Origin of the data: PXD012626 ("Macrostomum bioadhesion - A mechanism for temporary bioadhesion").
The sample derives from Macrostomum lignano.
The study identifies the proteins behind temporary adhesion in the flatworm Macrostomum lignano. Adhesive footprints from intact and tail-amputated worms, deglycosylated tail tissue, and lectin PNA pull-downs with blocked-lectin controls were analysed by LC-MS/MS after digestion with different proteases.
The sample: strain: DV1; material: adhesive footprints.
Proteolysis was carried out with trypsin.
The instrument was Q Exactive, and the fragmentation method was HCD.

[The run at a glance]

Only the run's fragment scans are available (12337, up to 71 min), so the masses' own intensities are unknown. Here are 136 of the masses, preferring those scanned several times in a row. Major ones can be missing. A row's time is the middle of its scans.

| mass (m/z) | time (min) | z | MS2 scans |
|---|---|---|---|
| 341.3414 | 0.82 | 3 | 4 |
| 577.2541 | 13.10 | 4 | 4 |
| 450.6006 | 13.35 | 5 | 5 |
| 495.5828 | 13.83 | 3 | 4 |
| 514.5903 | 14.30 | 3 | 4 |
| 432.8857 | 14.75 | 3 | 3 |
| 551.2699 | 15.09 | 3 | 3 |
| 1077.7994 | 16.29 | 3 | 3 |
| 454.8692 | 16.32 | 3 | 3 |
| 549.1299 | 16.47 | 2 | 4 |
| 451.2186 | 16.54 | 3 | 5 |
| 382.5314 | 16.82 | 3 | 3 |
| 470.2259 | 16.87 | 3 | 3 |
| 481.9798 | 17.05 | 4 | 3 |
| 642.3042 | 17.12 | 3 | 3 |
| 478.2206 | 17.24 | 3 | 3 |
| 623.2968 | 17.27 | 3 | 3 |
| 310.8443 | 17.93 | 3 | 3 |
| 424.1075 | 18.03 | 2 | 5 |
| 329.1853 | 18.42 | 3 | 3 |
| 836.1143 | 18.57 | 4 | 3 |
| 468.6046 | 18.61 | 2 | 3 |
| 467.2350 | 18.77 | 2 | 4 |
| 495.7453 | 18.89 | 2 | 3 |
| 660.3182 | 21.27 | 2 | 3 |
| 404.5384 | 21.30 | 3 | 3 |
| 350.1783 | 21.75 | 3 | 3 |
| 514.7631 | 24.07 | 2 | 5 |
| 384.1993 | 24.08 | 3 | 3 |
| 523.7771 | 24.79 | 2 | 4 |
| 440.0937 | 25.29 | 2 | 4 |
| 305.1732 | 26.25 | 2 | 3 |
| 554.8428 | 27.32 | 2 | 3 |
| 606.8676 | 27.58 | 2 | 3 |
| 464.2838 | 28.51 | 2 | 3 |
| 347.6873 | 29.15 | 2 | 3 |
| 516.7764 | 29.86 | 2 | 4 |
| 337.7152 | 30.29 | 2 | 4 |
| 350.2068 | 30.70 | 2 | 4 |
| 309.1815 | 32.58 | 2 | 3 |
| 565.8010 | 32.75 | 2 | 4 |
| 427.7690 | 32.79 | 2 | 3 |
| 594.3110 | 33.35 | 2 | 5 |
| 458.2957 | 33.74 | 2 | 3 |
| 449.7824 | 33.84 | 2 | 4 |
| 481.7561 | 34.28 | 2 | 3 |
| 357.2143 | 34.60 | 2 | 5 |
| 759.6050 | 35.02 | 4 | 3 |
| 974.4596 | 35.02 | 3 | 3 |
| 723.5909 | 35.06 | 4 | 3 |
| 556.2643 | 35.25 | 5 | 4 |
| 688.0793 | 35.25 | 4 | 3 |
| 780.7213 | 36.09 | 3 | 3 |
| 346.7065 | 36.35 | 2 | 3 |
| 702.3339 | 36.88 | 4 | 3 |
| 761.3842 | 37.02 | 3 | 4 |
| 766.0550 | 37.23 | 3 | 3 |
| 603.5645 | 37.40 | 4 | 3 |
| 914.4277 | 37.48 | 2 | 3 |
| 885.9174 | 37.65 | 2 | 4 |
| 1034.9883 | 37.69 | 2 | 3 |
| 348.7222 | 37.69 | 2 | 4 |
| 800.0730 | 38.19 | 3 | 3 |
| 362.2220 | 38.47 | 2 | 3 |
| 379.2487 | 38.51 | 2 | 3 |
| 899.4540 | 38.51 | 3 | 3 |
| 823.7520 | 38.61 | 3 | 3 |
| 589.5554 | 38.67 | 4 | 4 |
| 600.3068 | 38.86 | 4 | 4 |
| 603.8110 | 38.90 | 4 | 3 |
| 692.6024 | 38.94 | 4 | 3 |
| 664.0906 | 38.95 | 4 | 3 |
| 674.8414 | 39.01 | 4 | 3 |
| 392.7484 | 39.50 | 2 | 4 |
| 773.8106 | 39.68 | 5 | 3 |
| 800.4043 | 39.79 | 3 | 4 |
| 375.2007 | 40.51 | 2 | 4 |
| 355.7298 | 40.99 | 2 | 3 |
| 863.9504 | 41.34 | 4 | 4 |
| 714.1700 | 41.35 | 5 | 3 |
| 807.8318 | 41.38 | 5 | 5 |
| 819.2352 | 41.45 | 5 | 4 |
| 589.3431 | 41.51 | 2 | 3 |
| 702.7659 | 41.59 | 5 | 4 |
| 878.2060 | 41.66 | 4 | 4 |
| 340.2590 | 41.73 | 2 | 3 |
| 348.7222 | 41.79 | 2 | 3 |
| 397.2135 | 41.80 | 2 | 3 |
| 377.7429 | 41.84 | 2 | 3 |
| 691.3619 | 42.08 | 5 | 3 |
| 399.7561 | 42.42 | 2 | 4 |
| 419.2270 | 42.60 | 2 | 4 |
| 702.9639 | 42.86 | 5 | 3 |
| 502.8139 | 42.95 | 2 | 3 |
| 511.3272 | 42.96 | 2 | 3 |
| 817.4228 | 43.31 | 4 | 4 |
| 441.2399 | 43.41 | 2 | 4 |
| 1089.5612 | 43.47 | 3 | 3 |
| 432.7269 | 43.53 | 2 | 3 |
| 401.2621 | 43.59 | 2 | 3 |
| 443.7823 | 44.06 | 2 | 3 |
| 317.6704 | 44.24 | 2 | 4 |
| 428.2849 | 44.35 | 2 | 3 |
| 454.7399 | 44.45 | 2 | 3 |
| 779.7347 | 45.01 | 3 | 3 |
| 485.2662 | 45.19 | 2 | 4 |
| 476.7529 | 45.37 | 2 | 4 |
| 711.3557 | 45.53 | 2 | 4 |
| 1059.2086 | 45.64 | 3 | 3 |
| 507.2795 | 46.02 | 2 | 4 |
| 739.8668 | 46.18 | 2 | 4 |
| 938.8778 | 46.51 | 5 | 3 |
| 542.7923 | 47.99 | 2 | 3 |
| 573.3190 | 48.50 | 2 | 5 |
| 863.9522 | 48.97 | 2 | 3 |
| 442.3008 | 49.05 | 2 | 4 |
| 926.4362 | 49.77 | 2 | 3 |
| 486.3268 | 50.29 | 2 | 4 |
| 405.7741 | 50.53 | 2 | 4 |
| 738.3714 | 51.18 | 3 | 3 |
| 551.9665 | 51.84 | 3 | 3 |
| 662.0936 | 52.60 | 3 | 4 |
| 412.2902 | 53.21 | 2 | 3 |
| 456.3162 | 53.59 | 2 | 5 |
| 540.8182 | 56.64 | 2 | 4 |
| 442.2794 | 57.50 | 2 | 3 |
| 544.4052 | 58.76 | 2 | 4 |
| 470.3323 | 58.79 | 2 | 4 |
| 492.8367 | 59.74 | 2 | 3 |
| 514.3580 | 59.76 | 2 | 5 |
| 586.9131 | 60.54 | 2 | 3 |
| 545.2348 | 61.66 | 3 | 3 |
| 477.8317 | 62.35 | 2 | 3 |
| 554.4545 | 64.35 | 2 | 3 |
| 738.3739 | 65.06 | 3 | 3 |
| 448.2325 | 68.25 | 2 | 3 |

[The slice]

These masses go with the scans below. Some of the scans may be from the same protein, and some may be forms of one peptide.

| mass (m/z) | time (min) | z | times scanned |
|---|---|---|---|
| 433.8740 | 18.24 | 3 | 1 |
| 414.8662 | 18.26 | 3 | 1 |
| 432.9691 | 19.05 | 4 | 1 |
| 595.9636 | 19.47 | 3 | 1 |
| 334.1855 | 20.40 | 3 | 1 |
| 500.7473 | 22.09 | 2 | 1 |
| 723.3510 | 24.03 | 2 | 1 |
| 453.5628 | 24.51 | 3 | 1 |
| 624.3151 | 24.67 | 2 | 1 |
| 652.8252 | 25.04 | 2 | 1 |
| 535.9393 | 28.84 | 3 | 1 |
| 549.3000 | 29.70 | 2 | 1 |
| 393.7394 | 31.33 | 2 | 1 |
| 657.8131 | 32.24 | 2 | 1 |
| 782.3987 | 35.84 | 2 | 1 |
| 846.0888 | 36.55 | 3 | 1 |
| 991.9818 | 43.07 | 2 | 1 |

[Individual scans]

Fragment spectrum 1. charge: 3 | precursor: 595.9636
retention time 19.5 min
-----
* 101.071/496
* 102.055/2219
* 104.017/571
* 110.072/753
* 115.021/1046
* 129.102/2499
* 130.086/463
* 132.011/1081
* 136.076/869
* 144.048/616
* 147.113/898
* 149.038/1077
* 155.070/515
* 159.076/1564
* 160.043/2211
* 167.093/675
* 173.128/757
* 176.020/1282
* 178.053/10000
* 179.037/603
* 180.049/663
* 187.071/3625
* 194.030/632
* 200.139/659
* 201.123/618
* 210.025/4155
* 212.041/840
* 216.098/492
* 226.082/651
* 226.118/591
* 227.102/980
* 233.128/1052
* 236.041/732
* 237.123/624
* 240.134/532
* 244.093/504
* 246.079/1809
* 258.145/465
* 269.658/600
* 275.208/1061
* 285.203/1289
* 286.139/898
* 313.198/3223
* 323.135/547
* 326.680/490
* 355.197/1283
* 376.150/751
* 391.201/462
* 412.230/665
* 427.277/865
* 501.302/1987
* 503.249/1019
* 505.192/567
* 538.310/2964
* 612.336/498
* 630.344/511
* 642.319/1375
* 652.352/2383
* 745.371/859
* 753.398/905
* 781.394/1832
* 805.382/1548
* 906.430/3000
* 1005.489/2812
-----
Peak annotations: 101.071 -> immonium Q; 102.055 -> immonium E; 129.102 -> y1-18; 130.086 -> y1-17; 136.076 -> immonium Y; 147.113 -> y1; 269.658 -> b4^2+; 275.208 -> y2; 285.203 -> a2; 313.198 -> b2; 326.680 -> b5^2+; 355.197 -> int(PEK); 376.150 -> int(PYD); 391.201 -> b6^2+; 501.302 -> y4; 503.249 -> y8^2+; 505.192 -> int(EPYD); 538.310 -> b4; 612.336 -> y5-18; 630.344 -> y5; 652.352 -> b5; 745.371 -> y6; 753.398 -> a6; 781.394 -> b6; 1005.489 -> y8
Candidate sequences:
1) (cam)-RVPQNEPYDEPEKK [0.70]

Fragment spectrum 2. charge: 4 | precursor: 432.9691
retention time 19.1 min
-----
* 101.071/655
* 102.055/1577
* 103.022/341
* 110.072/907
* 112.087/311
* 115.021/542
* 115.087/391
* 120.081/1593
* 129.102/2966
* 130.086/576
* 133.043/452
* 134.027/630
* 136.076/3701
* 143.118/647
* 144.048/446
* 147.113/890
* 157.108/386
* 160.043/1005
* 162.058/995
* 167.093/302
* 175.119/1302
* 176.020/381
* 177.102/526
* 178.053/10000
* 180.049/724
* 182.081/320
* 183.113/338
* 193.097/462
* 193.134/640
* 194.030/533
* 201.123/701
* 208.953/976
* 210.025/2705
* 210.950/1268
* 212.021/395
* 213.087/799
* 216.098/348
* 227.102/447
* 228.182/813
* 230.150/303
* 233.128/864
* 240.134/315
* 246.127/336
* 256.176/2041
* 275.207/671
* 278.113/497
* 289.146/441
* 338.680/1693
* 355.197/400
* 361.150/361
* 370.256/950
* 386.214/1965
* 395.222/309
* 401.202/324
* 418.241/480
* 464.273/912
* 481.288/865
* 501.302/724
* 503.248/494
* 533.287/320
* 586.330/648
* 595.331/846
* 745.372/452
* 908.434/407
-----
Peak annotations: 101.071 -> immonium Q; 102.055 -> immonium E; 112.087 -> immonium R-17; 120.081 -> b2-17^2+; 129.102 -> y1-18; 130.086 -> y1-17; 136.076 -> immonium Y; 147.113 -> y1; 228.182 -> a2; 256.176 -> b2; 275.207 -> y2; 355.197 -> int(PEK); 481.288 -> b4; 501.302 -> y4; 503.248 -> y8^2+; 595.331 -> b5; 745.372 -> y6; 908.434 -> y7
Candidate sequences:
1) RVPQNEPYDEPEKK [0.99]

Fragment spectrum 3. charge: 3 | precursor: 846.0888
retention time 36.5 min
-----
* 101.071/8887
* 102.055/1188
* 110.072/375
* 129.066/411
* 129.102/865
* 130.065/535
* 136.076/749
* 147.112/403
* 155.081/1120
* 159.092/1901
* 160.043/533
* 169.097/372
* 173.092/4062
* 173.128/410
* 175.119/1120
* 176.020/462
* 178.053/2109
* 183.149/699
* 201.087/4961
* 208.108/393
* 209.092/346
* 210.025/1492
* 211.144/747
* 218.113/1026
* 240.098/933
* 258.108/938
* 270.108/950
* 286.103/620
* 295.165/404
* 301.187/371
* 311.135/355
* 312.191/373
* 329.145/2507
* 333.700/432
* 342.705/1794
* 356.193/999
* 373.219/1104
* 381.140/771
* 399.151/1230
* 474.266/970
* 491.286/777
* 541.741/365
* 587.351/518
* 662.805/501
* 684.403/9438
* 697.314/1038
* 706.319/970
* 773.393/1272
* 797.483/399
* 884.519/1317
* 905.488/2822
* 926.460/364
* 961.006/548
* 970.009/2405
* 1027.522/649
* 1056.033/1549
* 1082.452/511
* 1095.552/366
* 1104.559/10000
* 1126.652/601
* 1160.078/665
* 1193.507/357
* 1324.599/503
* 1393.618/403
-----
Peak annotations: 101.071 -> immonium Q; 102.055 -> immonium E; 155.081 -> int(PG); 173.092 -> a2; 175.119 -> y1; 183.149 -> int(PL-28); 201.087 -> b2; 211.144 -> int(PL); 240.098 -> int(EQ-18); 258.108 -> int(EQ); 270.108 -> int(PGD); 311.135 -> b3-18; 312.191 -> int(PLT); 329.145 -> b3; 333.700 -> y6-18^2+; 342.705 -> y6^2+; 356.193 -> y3-17; 373.219 -> y3; 399.151 -> int(PGDE); 474.266 -> y4; 587.351 -> y5; 684.403 -> y6; 797.483 -> y7; 884.519 -> y8; 905.488 -> y16^2+; 961.006 -> y17-18^2+; 970.009 -> y17^2+; 1027.522 -> y18^2+; 1056.033 -> y19^2+; 1095.552 -> y20-18^2+; 1104.559 -> y20^2+; 1126.652 -> y10; 1160.078 -> y21-17^2+
Candidate sequences:
1) AEQPGDEPLSRDDLESIPLTPTR [0.99]

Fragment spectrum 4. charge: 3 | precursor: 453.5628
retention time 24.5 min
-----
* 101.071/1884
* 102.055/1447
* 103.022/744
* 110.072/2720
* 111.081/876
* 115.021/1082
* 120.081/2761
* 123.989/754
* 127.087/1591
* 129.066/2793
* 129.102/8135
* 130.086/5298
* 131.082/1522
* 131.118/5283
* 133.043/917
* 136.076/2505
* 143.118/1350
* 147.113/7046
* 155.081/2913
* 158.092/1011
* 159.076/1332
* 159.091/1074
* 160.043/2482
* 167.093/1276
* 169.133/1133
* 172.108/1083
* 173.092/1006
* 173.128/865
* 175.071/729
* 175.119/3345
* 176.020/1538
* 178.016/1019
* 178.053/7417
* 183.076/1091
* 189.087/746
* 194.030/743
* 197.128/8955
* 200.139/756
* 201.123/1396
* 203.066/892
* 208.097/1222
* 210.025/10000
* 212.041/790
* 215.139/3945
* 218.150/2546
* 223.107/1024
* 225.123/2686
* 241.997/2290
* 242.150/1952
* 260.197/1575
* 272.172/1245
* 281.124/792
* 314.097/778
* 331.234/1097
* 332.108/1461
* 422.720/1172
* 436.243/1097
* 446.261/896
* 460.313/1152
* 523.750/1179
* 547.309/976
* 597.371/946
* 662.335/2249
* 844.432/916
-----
Peak annotations: 101.071 -> immonium Q; 110.072 -> immonium H; 129.102 -> y1-18; 130.086 -> y1-17; 133.043 -> immonium C(cam); 147.113 -> y1; 225.123 -> b2-17; 242.150 -> b2; 260.197 -> y2; 422.720 -> y7^2+; 460.313 -> y4; 523.750 -> y9^2+; 597.371 -> y5; 844.432 -> y7
Candidate sequences:
1) LQASDSC(cam)HSLLK [0.99]

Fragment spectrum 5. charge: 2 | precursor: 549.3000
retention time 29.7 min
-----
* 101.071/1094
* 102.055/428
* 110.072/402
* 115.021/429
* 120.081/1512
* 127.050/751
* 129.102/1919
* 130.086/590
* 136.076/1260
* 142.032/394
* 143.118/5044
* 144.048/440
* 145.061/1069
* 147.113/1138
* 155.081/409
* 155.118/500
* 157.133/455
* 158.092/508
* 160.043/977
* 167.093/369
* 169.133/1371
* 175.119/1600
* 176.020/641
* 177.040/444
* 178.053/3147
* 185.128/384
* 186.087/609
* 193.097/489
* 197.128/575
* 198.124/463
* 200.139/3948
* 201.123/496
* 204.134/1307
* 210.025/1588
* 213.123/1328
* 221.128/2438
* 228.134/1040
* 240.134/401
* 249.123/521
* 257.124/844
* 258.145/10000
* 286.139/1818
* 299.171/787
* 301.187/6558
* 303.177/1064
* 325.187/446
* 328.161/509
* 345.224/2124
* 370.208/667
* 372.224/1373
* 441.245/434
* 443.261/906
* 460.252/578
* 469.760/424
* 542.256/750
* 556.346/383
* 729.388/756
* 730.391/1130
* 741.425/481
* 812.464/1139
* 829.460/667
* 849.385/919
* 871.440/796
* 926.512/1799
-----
Peak annotations: 129.102 -> y1-18; 130.086 -> y1-17; 145.061 -> a1; 147.113 -> y1; 204.134 -> y2; 240.134 -> int(AAP); 257.124 -> int(ANA); 258.145 -> a2; 286.139 -> b2; 299.171 -> int(IAN); 301.187 -> y3; 370.208 -> int(IANA); 372.224 -> y4; 443.261 -> y5; 542.256 -> b5; 556.346 -> y6; 741.425 -> y8; 812.464 -> y9
Candidate sequences:
1) (cam)-DIANAIAAPGK [0.65]
2) D(cam)IANAIAAPGK [0.05]
The doubt is over which residue is modified.

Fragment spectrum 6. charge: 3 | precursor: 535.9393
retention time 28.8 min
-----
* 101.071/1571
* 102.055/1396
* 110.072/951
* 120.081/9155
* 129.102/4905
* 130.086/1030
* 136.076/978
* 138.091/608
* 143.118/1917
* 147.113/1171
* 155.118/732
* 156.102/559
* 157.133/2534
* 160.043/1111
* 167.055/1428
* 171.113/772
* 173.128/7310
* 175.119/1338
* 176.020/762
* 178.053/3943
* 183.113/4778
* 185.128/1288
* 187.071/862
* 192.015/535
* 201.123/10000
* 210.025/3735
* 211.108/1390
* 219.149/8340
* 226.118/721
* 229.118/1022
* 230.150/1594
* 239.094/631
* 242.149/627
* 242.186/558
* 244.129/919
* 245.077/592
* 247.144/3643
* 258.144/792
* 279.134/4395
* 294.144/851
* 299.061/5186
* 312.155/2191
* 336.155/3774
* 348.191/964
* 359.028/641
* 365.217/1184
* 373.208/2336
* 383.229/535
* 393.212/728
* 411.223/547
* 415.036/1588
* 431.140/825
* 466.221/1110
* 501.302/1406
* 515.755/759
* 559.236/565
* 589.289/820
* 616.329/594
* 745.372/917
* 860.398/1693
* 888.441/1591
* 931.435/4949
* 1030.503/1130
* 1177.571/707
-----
Peak annotations: 102.055 -> a1; 120.081 -> immonium F; 129.102 -> y1-18; 130.086 -> y1-17; 147.113 -> y1; 201.123 -> a2; 211.108 -> b2-18; 229.118 -> b2; 242.149 -> y4-18^2+; 258.144 -> y2-18; 312.155 -> b3-18; 348.191 -> int(TVF); 373.208 -> y3; 411.223 -> b4-18; 431.140 -> int(ADED); 466.221 -> y8^2+; 501.302 -> y4; 515.755 -> y9^2+; 589.289 -> y10^2+; 616.329 -> y5; 745.372 -> y6; 860.398 -> y7; 931.435 -> y8; 1030.503 -> y9; 1177.571 -> y10
Candidate sequences:
1) EVTVFVADEDKPEK [0.99]

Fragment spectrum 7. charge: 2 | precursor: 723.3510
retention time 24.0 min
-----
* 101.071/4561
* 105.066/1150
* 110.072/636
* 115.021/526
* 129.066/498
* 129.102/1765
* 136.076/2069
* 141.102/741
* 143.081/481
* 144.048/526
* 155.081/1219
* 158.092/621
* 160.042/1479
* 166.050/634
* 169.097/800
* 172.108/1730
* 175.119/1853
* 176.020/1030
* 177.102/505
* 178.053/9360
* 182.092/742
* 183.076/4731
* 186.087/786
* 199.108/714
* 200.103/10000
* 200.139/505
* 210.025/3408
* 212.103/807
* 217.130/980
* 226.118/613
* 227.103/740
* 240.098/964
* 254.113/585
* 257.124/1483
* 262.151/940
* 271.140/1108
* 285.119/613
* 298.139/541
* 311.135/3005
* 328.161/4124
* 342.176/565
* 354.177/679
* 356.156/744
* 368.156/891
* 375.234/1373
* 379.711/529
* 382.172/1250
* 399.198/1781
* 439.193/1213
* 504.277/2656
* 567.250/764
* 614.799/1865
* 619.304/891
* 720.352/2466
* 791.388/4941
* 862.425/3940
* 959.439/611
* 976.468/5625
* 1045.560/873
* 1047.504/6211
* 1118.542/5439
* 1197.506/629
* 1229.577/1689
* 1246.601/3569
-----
Peak annotations: 101.071 -> immonium Q; 143.081 -> int(AA); 158.092 -> y1-17; 172.108 -> a2; 175.119 -> y1; 182.092 -> b2-18; 183.076 -> b2-17; 186.087 -> int(AN); 200.103 -> b2; 257.124 -> int(QQ); 262.151 -> y2; 271.140 -> int(QAA); 311.135 -> b3-17; 328.161 -> b3; 375.234 -> y3; 382.172 -> b4-17; 399.198 -> b4; 504.277 -> y4; 567.250 -> b6-17; 614.799 -> y12-18^2+; 619.304 -> y5; 720.352 -> y6; 791.388 -> y7; 862.425 -> y8; 959.439 -> y9-17; 976.468 -> y9; 1047.504 -> y10; 1118.542 -> y11; 1229.577 -> y12-17; 1246.601 -> y12
Candidate sequences:
1) AQQAANAATDELSR [0.99]

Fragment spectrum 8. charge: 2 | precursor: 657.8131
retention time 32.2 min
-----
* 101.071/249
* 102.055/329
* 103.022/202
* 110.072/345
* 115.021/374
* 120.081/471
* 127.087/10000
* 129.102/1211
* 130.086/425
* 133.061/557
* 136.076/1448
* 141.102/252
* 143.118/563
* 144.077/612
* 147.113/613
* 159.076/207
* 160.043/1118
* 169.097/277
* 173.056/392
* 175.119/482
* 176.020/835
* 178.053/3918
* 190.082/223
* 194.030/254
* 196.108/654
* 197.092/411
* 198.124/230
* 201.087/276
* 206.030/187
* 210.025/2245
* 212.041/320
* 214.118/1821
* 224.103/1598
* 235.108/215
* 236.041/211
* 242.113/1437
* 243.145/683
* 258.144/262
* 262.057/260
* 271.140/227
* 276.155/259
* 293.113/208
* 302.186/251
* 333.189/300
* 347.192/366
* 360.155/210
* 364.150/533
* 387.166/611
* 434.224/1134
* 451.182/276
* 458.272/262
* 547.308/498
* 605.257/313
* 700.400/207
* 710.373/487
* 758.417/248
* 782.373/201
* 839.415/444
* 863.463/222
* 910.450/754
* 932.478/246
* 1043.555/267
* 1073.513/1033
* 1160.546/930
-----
Peak annotations: 102.055 -> immonium E; 127.087 -> a1; 129.102 -> y1-18; 130.086 -> y1-17; 136.076 -> immonium Y; 147.113 -> y1; 159.076 -> int(SA); 201.087 -> int(AE); 214.118 -> a2; 224.103 -> b2-18; 235.108 -> int(YA); 242.113 -> b2; 258.144 -> y2-18; 276.155 -> y2; 293.113 -> int(EY); 347.192 -> y3; 364.150 -> int(YAE); 387.166 -> b3-18; 434.224 -> y4; 451.182 -> int(SYAE); 547.308 -> y5; 605.257 -> b5; 710.373 -> y6; 839.415 -> y7; 910.450 -> y8; 1073.513 -> y9; 1160.546 -> y10
Candidate sequences:
1) (cam)-PSYAEYLSAEK [0.90]

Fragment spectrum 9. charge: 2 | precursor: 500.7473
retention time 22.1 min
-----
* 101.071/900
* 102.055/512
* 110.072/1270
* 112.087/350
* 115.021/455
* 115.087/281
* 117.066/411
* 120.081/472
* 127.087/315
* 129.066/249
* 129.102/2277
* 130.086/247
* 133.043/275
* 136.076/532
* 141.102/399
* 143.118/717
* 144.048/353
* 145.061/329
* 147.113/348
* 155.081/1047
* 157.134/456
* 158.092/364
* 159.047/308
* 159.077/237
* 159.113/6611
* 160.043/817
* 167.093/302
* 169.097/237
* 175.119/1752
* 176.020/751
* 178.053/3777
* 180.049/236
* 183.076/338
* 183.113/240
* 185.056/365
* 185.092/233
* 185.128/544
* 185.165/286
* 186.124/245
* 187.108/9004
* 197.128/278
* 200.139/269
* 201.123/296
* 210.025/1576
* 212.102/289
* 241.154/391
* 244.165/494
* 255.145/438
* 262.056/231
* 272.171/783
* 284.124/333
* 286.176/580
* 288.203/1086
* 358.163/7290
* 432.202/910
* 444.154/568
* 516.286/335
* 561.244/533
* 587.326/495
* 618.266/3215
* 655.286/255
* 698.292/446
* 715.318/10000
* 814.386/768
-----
Peak annotations: 102.055 -> immonium E; 112.087 -> immonium R-17; 127.087 -> int(PG-28); 133.043 -> immonium C(cam); 155.081 -> int(PG); 158.092 -> y1-17; 159.113 -> a2; 169.097 -> b2-18; 175.119 -> y1; 187.108 -> b2; 197.128 -> int(VP); 255.145 -> y2-17; 272.171 -> y2; 284.124 -> int(PGE); 286.176 -> b3; 358.163 -> y6^2+; 432.202 -> y3; 444.154 -> int(PGEC(cam)); 561.244 -> y4; 618.266 -> y5; 698.292 -> y6-17; 715.318 -> y6; 814.386 -> y7
Candidate sequences:
1) SVVPGEC(cam)PR [0.99]

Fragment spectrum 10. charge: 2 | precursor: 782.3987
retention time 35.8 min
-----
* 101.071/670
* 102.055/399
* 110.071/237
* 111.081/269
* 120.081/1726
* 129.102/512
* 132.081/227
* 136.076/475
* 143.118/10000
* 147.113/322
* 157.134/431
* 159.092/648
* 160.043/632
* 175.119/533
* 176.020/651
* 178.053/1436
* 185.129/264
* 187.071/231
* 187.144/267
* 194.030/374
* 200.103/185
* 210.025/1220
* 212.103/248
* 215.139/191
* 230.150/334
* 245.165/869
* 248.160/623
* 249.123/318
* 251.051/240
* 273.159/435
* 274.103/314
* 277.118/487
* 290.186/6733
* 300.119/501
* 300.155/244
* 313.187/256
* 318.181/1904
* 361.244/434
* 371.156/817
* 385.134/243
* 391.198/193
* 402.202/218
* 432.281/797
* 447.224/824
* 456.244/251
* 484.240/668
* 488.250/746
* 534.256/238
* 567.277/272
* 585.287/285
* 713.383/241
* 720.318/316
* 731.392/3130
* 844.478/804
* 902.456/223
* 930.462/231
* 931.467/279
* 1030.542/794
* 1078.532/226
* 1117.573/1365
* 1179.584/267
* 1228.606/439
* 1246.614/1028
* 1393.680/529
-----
Peak annotations: 102.055 -> immonium E; 120.081 -> immonium F; 129.102 -> y1-18; 143.118 -> a1; 147.113 -> y1; 157.134 -> int(AL-28); 185.129 -> int(AL); 187.071 -> int(GE); 187.144 -> int(LT-28); 215.139 -> int(LT); 230.150 -> y2-18; 248.160 -> y2; 249.123 -> int(FE-28); 274.103 -> int(ESG); 277.118 -> int(FE); 290.186 -> a2; 300.119 -> int(PSD); 300.155 -> int(GEL); 318.181 -> b2; 361.244 -> y3; 371.156 -> int(PSDA); 432.281 -> y4; 447.224 -> b3; 484.240 -> int(PSDAL); 534.256 -> b4; 585.287 -> int(PSDALT); 713.383 -> y7-18; 720.318 -> b6; 731.392 -> y7; 844.478 -> y8; 902.456 -> a8; 930.462 -> b8; 1030.542 -> y10; 1117.573 -> y11; 1228.606 -> y12-18; 1246.614 -> y12; 1393.680 -> y13
Candidate sequences:
1) (cam)-LFESGELPSDALTK [0.85]

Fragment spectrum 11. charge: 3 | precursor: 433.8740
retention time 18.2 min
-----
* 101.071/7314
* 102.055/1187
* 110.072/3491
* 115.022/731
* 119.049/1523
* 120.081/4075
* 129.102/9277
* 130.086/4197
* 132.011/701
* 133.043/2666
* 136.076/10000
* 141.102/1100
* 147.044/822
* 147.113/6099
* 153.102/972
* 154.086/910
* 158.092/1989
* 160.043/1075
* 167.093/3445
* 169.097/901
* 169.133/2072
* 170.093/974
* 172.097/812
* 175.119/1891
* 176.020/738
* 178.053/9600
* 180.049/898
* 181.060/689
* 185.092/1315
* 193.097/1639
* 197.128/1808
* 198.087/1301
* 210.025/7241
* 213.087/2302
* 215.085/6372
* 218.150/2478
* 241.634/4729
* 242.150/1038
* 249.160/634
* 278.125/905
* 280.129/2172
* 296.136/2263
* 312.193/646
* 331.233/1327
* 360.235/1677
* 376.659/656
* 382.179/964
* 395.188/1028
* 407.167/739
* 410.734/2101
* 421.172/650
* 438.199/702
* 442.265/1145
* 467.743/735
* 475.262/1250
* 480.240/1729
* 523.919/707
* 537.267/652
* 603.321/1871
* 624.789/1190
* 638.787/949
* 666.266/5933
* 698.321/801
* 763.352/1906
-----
Peak annotations: 101.071 -> a1; 129.102 -> y1-18; 130.086 -> y1-17; 133.043 -> immonium C(cam); 147.113 -> y1; 360.235 -> y3; 382.179 -> y7^2+; 438.199 -> b4; 475.262 -> y4; 480.240 -> y9^2+; 537.267 -> b5; 603.321 -> y6; 763.352 -> y7
Candidate sequences:
1) (cam)-APDPVC(cam)GADGRK [0.50]
2) APD(cam)PVC(cam)GADGRK [0.20]
The doubt is over which residue is modified.

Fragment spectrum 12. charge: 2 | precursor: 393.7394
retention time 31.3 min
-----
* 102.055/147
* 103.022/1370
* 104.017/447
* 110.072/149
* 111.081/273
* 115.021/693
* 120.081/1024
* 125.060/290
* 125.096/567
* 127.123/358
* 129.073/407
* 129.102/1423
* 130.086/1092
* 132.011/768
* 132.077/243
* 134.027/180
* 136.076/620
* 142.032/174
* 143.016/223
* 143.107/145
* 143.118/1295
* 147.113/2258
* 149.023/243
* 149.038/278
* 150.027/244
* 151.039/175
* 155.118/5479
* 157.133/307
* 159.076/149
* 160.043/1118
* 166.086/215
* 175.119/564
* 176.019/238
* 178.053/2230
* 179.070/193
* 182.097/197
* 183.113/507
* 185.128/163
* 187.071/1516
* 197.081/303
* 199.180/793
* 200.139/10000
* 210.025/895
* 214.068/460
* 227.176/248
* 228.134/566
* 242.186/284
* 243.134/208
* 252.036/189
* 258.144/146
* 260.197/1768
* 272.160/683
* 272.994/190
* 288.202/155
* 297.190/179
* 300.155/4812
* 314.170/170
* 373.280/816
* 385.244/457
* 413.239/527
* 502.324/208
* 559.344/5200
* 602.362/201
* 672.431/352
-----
Peak annotations: 102.055 -> immonium E; 129.102 -> y1-18; 130.086 -> y1-17; 147.113 -> y1; 200.139 -> a2; 228.134 -> b2; 242.186 -> y2-18; 260.197 -> y2; 300.155 -> int(IGE); 373.280 -> y3; 413.239 -> int(IGEL); 502.324 -> y4; 559.344 -> y5; 672.431 -> y6
Candidate sequences:
1) (cam)-GIGELIK [0.70]
2) VQGEIIK [0.15]
More than one peptide fits the precursor and some of the fragments.

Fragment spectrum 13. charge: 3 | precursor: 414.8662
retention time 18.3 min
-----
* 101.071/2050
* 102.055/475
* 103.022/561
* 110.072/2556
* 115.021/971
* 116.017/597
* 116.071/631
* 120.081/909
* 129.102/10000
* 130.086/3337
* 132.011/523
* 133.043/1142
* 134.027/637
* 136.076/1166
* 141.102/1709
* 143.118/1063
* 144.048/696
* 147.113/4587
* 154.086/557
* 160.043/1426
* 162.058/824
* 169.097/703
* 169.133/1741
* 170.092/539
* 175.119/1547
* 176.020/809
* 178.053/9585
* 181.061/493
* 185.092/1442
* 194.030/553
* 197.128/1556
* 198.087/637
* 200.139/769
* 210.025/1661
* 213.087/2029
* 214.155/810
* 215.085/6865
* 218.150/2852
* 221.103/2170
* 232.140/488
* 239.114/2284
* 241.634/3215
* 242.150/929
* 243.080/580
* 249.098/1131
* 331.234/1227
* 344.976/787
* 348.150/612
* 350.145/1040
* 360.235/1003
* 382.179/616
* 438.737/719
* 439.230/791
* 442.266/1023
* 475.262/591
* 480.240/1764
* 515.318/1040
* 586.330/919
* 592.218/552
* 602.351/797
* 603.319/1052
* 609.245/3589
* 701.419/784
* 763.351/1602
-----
Peak annotations: 129.102 -> y1-18; 130.086 -> y1-17; 133.043 -> immonium C(cam); 141.102 -> a2; 147.113 -> y1; 169.097 -> b2; 360.235 -> y3; 382.179 -> y7^2+; 475.262 -> y4; 480.240 -> b5; 603.319 -> y6; 763.351 -> y7
Candidate sequences:
1) APDPVC(cam)GADGRK [0.99]

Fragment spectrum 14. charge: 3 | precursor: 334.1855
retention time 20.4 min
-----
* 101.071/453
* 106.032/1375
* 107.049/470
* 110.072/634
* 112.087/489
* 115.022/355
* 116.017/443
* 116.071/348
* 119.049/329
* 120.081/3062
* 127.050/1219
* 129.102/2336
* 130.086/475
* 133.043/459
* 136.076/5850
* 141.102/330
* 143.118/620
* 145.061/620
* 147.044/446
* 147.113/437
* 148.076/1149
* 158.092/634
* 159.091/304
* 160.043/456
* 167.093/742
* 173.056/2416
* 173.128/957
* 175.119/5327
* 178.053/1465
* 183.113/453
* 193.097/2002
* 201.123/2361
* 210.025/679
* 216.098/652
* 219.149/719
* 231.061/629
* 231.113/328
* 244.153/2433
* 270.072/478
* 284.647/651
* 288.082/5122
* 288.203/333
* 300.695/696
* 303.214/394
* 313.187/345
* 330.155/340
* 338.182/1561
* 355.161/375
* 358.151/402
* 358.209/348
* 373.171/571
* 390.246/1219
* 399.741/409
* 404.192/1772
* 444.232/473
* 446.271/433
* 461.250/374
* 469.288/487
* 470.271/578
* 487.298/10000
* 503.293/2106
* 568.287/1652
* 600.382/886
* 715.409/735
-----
Peak annotations: 112.087 -> immonium R-17; 143.118 -> a2; 158.092 -> y1-17; 175.119 -> y1; 244.153 -> y4^2+; 288.082 -> int(GDD); 300.695 -> y5^2+; 303.214 -> y2; 313.187 -> int(PSK); 358.209 -> y6^2+; 390.246 -> y3; 444.232 -> y8^2+; 469.288 -> y4-18; 470.271 -> y4-17; 487.298 -> y4; 600.382 -> y5; 715.409 -> y6
Candidate sequences:
1) IGDDLPSKR [0.99]

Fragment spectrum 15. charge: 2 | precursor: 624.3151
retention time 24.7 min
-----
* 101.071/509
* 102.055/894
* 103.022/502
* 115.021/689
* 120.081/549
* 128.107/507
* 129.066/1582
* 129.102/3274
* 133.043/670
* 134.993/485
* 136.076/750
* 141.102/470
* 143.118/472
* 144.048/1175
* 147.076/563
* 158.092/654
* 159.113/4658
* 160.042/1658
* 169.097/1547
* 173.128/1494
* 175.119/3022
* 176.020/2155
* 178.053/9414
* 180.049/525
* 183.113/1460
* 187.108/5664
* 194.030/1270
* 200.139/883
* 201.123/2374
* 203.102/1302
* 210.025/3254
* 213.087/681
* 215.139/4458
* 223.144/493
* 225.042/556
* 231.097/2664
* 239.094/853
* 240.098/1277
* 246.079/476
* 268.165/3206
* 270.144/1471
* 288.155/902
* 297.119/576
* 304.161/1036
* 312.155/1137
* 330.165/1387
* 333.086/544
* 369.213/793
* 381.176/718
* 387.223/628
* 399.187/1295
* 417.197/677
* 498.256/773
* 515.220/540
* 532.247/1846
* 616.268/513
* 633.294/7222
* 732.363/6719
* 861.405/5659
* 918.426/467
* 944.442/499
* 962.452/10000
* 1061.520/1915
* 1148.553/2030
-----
Peak annotations: 102.055 -> immonium E; 158.092 -> y1-17; 159.113 -> a2; 169.097 -> b2-18; 173.128 -> int(VT-28); 175.119 -> y1; 183.113 -> int(VT-18); 187.108 -> b2; 201.123 -> int(VT); 203.102 -> int(TE-28); 213.087 -> int(TE-18); 231.097 -> int(TE); 268.165 -> b3-18; 270.144 -> int(SVT-18); 288.155 -> int(SVT); 304.161 -> y2; 312.155 -> int(VTE-18); 330.165 -> int(VTE); 369.213 -> b4-18; 387.223 -> b4; 417.197 -> int(SVTE); 498.256 -> b5-18; 515.220 -> y4-17; 532.247 -> y4; 616.268 -> y5-17; 633.294 -> y5; 732.363 -> y6; 861.405 -> y7; 944.442 -> y8-18; 962.452 -> y8; 1061.520 -> y9; 1148.553 -> y10
Candidate sequences:
1) VSVTEVTNNER [0.99]

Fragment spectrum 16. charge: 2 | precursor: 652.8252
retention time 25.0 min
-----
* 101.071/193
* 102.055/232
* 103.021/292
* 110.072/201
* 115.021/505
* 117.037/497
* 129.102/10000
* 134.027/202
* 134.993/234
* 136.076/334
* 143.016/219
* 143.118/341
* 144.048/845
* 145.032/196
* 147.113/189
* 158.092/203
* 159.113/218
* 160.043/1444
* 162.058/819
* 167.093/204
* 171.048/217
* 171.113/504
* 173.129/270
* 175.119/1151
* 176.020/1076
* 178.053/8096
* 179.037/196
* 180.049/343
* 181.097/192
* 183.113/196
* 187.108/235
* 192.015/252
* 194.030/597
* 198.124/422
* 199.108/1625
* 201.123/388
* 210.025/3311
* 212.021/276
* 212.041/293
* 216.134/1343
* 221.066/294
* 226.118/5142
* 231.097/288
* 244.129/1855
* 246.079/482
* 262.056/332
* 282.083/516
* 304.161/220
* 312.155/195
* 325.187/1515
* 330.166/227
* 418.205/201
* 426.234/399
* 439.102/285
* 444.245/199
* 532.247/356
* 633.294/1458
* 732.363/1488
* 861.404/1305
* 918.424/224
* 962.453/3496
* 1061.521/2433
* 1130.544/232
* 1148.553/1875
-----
Relative to scan 15, the neutral mass is about 57.02 Da heavier. Recurring here: that scan's y2, y4, y5, y6, y7, y8, y9 and y10. Shifted by that mass: scan 15's b2 to 244.129, b4 to 444.245.
Peak annotations: 102.055 -> immonium E; 129.102 -> a1; 158.092 -> y1-17; 159.113 -> int(SV-28); 173.129 -> int(VT-28); 175.119 -> y1; 183.113 -> int(VT-18); 187.108 -> int(SV); 201.123 -> int(VT); 216.134 -> a2; 226.118 -> b2-18; 231.097 -> int(TE); 244.129 -> b2; 304.161 -> y2; 312.155 -> int(VTE-18); 325.187 -> b3-18; 330.166 -> int(VTE); 418.205 -> y3; 426.234 -> b4-18; 444.245 -> b4; 532.247 -> y4; 633.294 -> y5; 732.363 -> y6; 861.404 -> y7; 962.453 -> y8; 1061.521 -> y9; 1148.553 -> y10
Candidate sequences:
1) (cam)-VSVTEVTNNER [0.85]

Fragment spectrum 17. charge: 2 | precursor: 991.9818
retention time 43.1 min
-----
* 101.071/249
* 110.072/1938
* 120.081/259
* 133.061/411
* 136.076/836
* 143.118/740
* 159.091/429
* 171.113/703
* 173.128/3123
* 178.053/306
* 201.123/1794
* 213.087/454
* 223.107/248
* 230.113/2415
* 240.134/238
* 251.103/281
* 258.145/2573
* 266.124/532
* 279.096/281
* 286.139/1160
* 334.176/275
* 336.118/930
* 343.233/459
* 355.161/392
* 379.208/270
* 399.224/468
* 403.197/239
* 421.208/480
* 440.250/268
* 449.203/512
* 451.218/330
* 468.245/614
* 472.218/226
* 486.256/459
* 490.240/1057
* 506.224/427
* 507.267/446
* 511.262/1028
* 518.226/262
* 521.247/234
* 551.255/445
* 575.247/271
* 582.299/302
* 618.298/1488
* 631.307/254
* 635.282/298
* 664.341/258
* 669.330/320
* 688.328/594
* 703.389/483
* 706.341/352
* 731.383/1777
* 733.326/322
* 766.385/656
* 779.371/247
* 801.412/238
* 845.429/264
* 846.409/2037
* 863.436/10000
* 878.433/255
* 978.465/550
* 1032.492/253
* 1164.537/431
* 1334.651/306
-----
Peak annotations: none
Candidate sequences: no peptide assigned

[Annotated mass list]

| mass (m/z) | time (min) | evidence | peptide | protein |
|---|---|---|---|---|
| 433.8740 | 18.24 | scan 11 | (cam)-APDPVC(cam)GADGRK (uncertain) | Kazal-like domain-containing protein (A0A1I8H1C5), if the peptide is right |
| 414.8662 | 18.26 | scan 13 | APDPVC(cam)GADGRK | Kazal-like domain-containing protein (A0A1I8H1C5) |
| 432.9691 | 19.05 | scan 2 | RVPQNEPYDEPEKK | Adhesion protein 2 (A0A411ACY6) |
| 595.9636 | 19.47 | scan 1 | (cam)-RVPQNEPYDEPEKK (uncertain) | Adhesion protein 2 (A0A411ACY6), if the peptide is right |
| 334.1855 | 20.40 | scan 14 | IGDDLPSKR | Peptidase_M14 domain-containing protein (A0A1I8I7F6) |
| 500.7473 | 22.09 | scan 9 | SVVPGEC(cam)PR | a variant or close relative of Kazal-like domain-containing protein (A0A1I8H1C5) |
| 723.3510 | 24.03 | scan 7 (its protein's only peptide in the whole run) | AQQAANAATDELSR | F-ATPase delta subunit (A0A267ERI7) (rests on one peptide) |
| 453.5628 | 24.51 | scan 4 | LQASDSC(cam)HSLLK | Reverse transcriptase domain-containing protein (A0A1I8I7C3) |
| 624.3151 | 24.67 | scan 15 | VSVTEVTNNER | Adhesion protein 2 (A0A411ACY6) |
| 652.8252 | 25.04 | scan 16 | (cam)-VSVTEVTNNER | Adhesion protein 2 (A0A411ACY6) |
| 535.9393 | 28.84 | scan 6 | EVTVFVADEDKPEK | Adhesion protein 2 (A0A411ACY6) |
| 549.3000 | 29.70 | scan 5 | (cam)-DIANAIAAPGK (uncertain) | Fructose-bisphosphate aldolase (A0A1I8GQU2), if the peptide is right |
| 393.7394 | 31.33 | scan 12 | (cam)-GIGELIK (uncertain) | Reverse transcriptase domain-containing protein (A0A1I8I7C3), if the peptide is right |
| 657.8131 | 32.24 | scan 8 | (cam)-PSYAEYLSAEK | Fructose-bisphosphate aldolase (A0A1I8GQU2) |
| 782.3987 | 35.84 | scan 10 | (cam)-LFESGELPSDALTK | Adhesion protein 2 (A0A411ACY6) |
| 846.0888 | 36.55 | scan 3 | AEQPGDEPLSRDDLESIPLTPTR | Adhesion protein 2 (A0A411ACY6) |
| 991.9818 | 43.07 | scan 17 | not assigned | - |

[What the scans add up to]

- Scans 2, 3, 6, 10, 15 and 16: 5 peptides of Adhesion protein 2 (A0A411ACY6). These scans cover residues 1976-1989, 2036-2046, 2052-2074, 7342-7355 and 7419-7432 of its 14794 residues. Scan 1 may belong here too.
- Scans 9 and 13: 2 peptides of Kazal-like domain-containing protein (A0A1I8H1C5) or of its close relatives. Scan 11 may belong here too.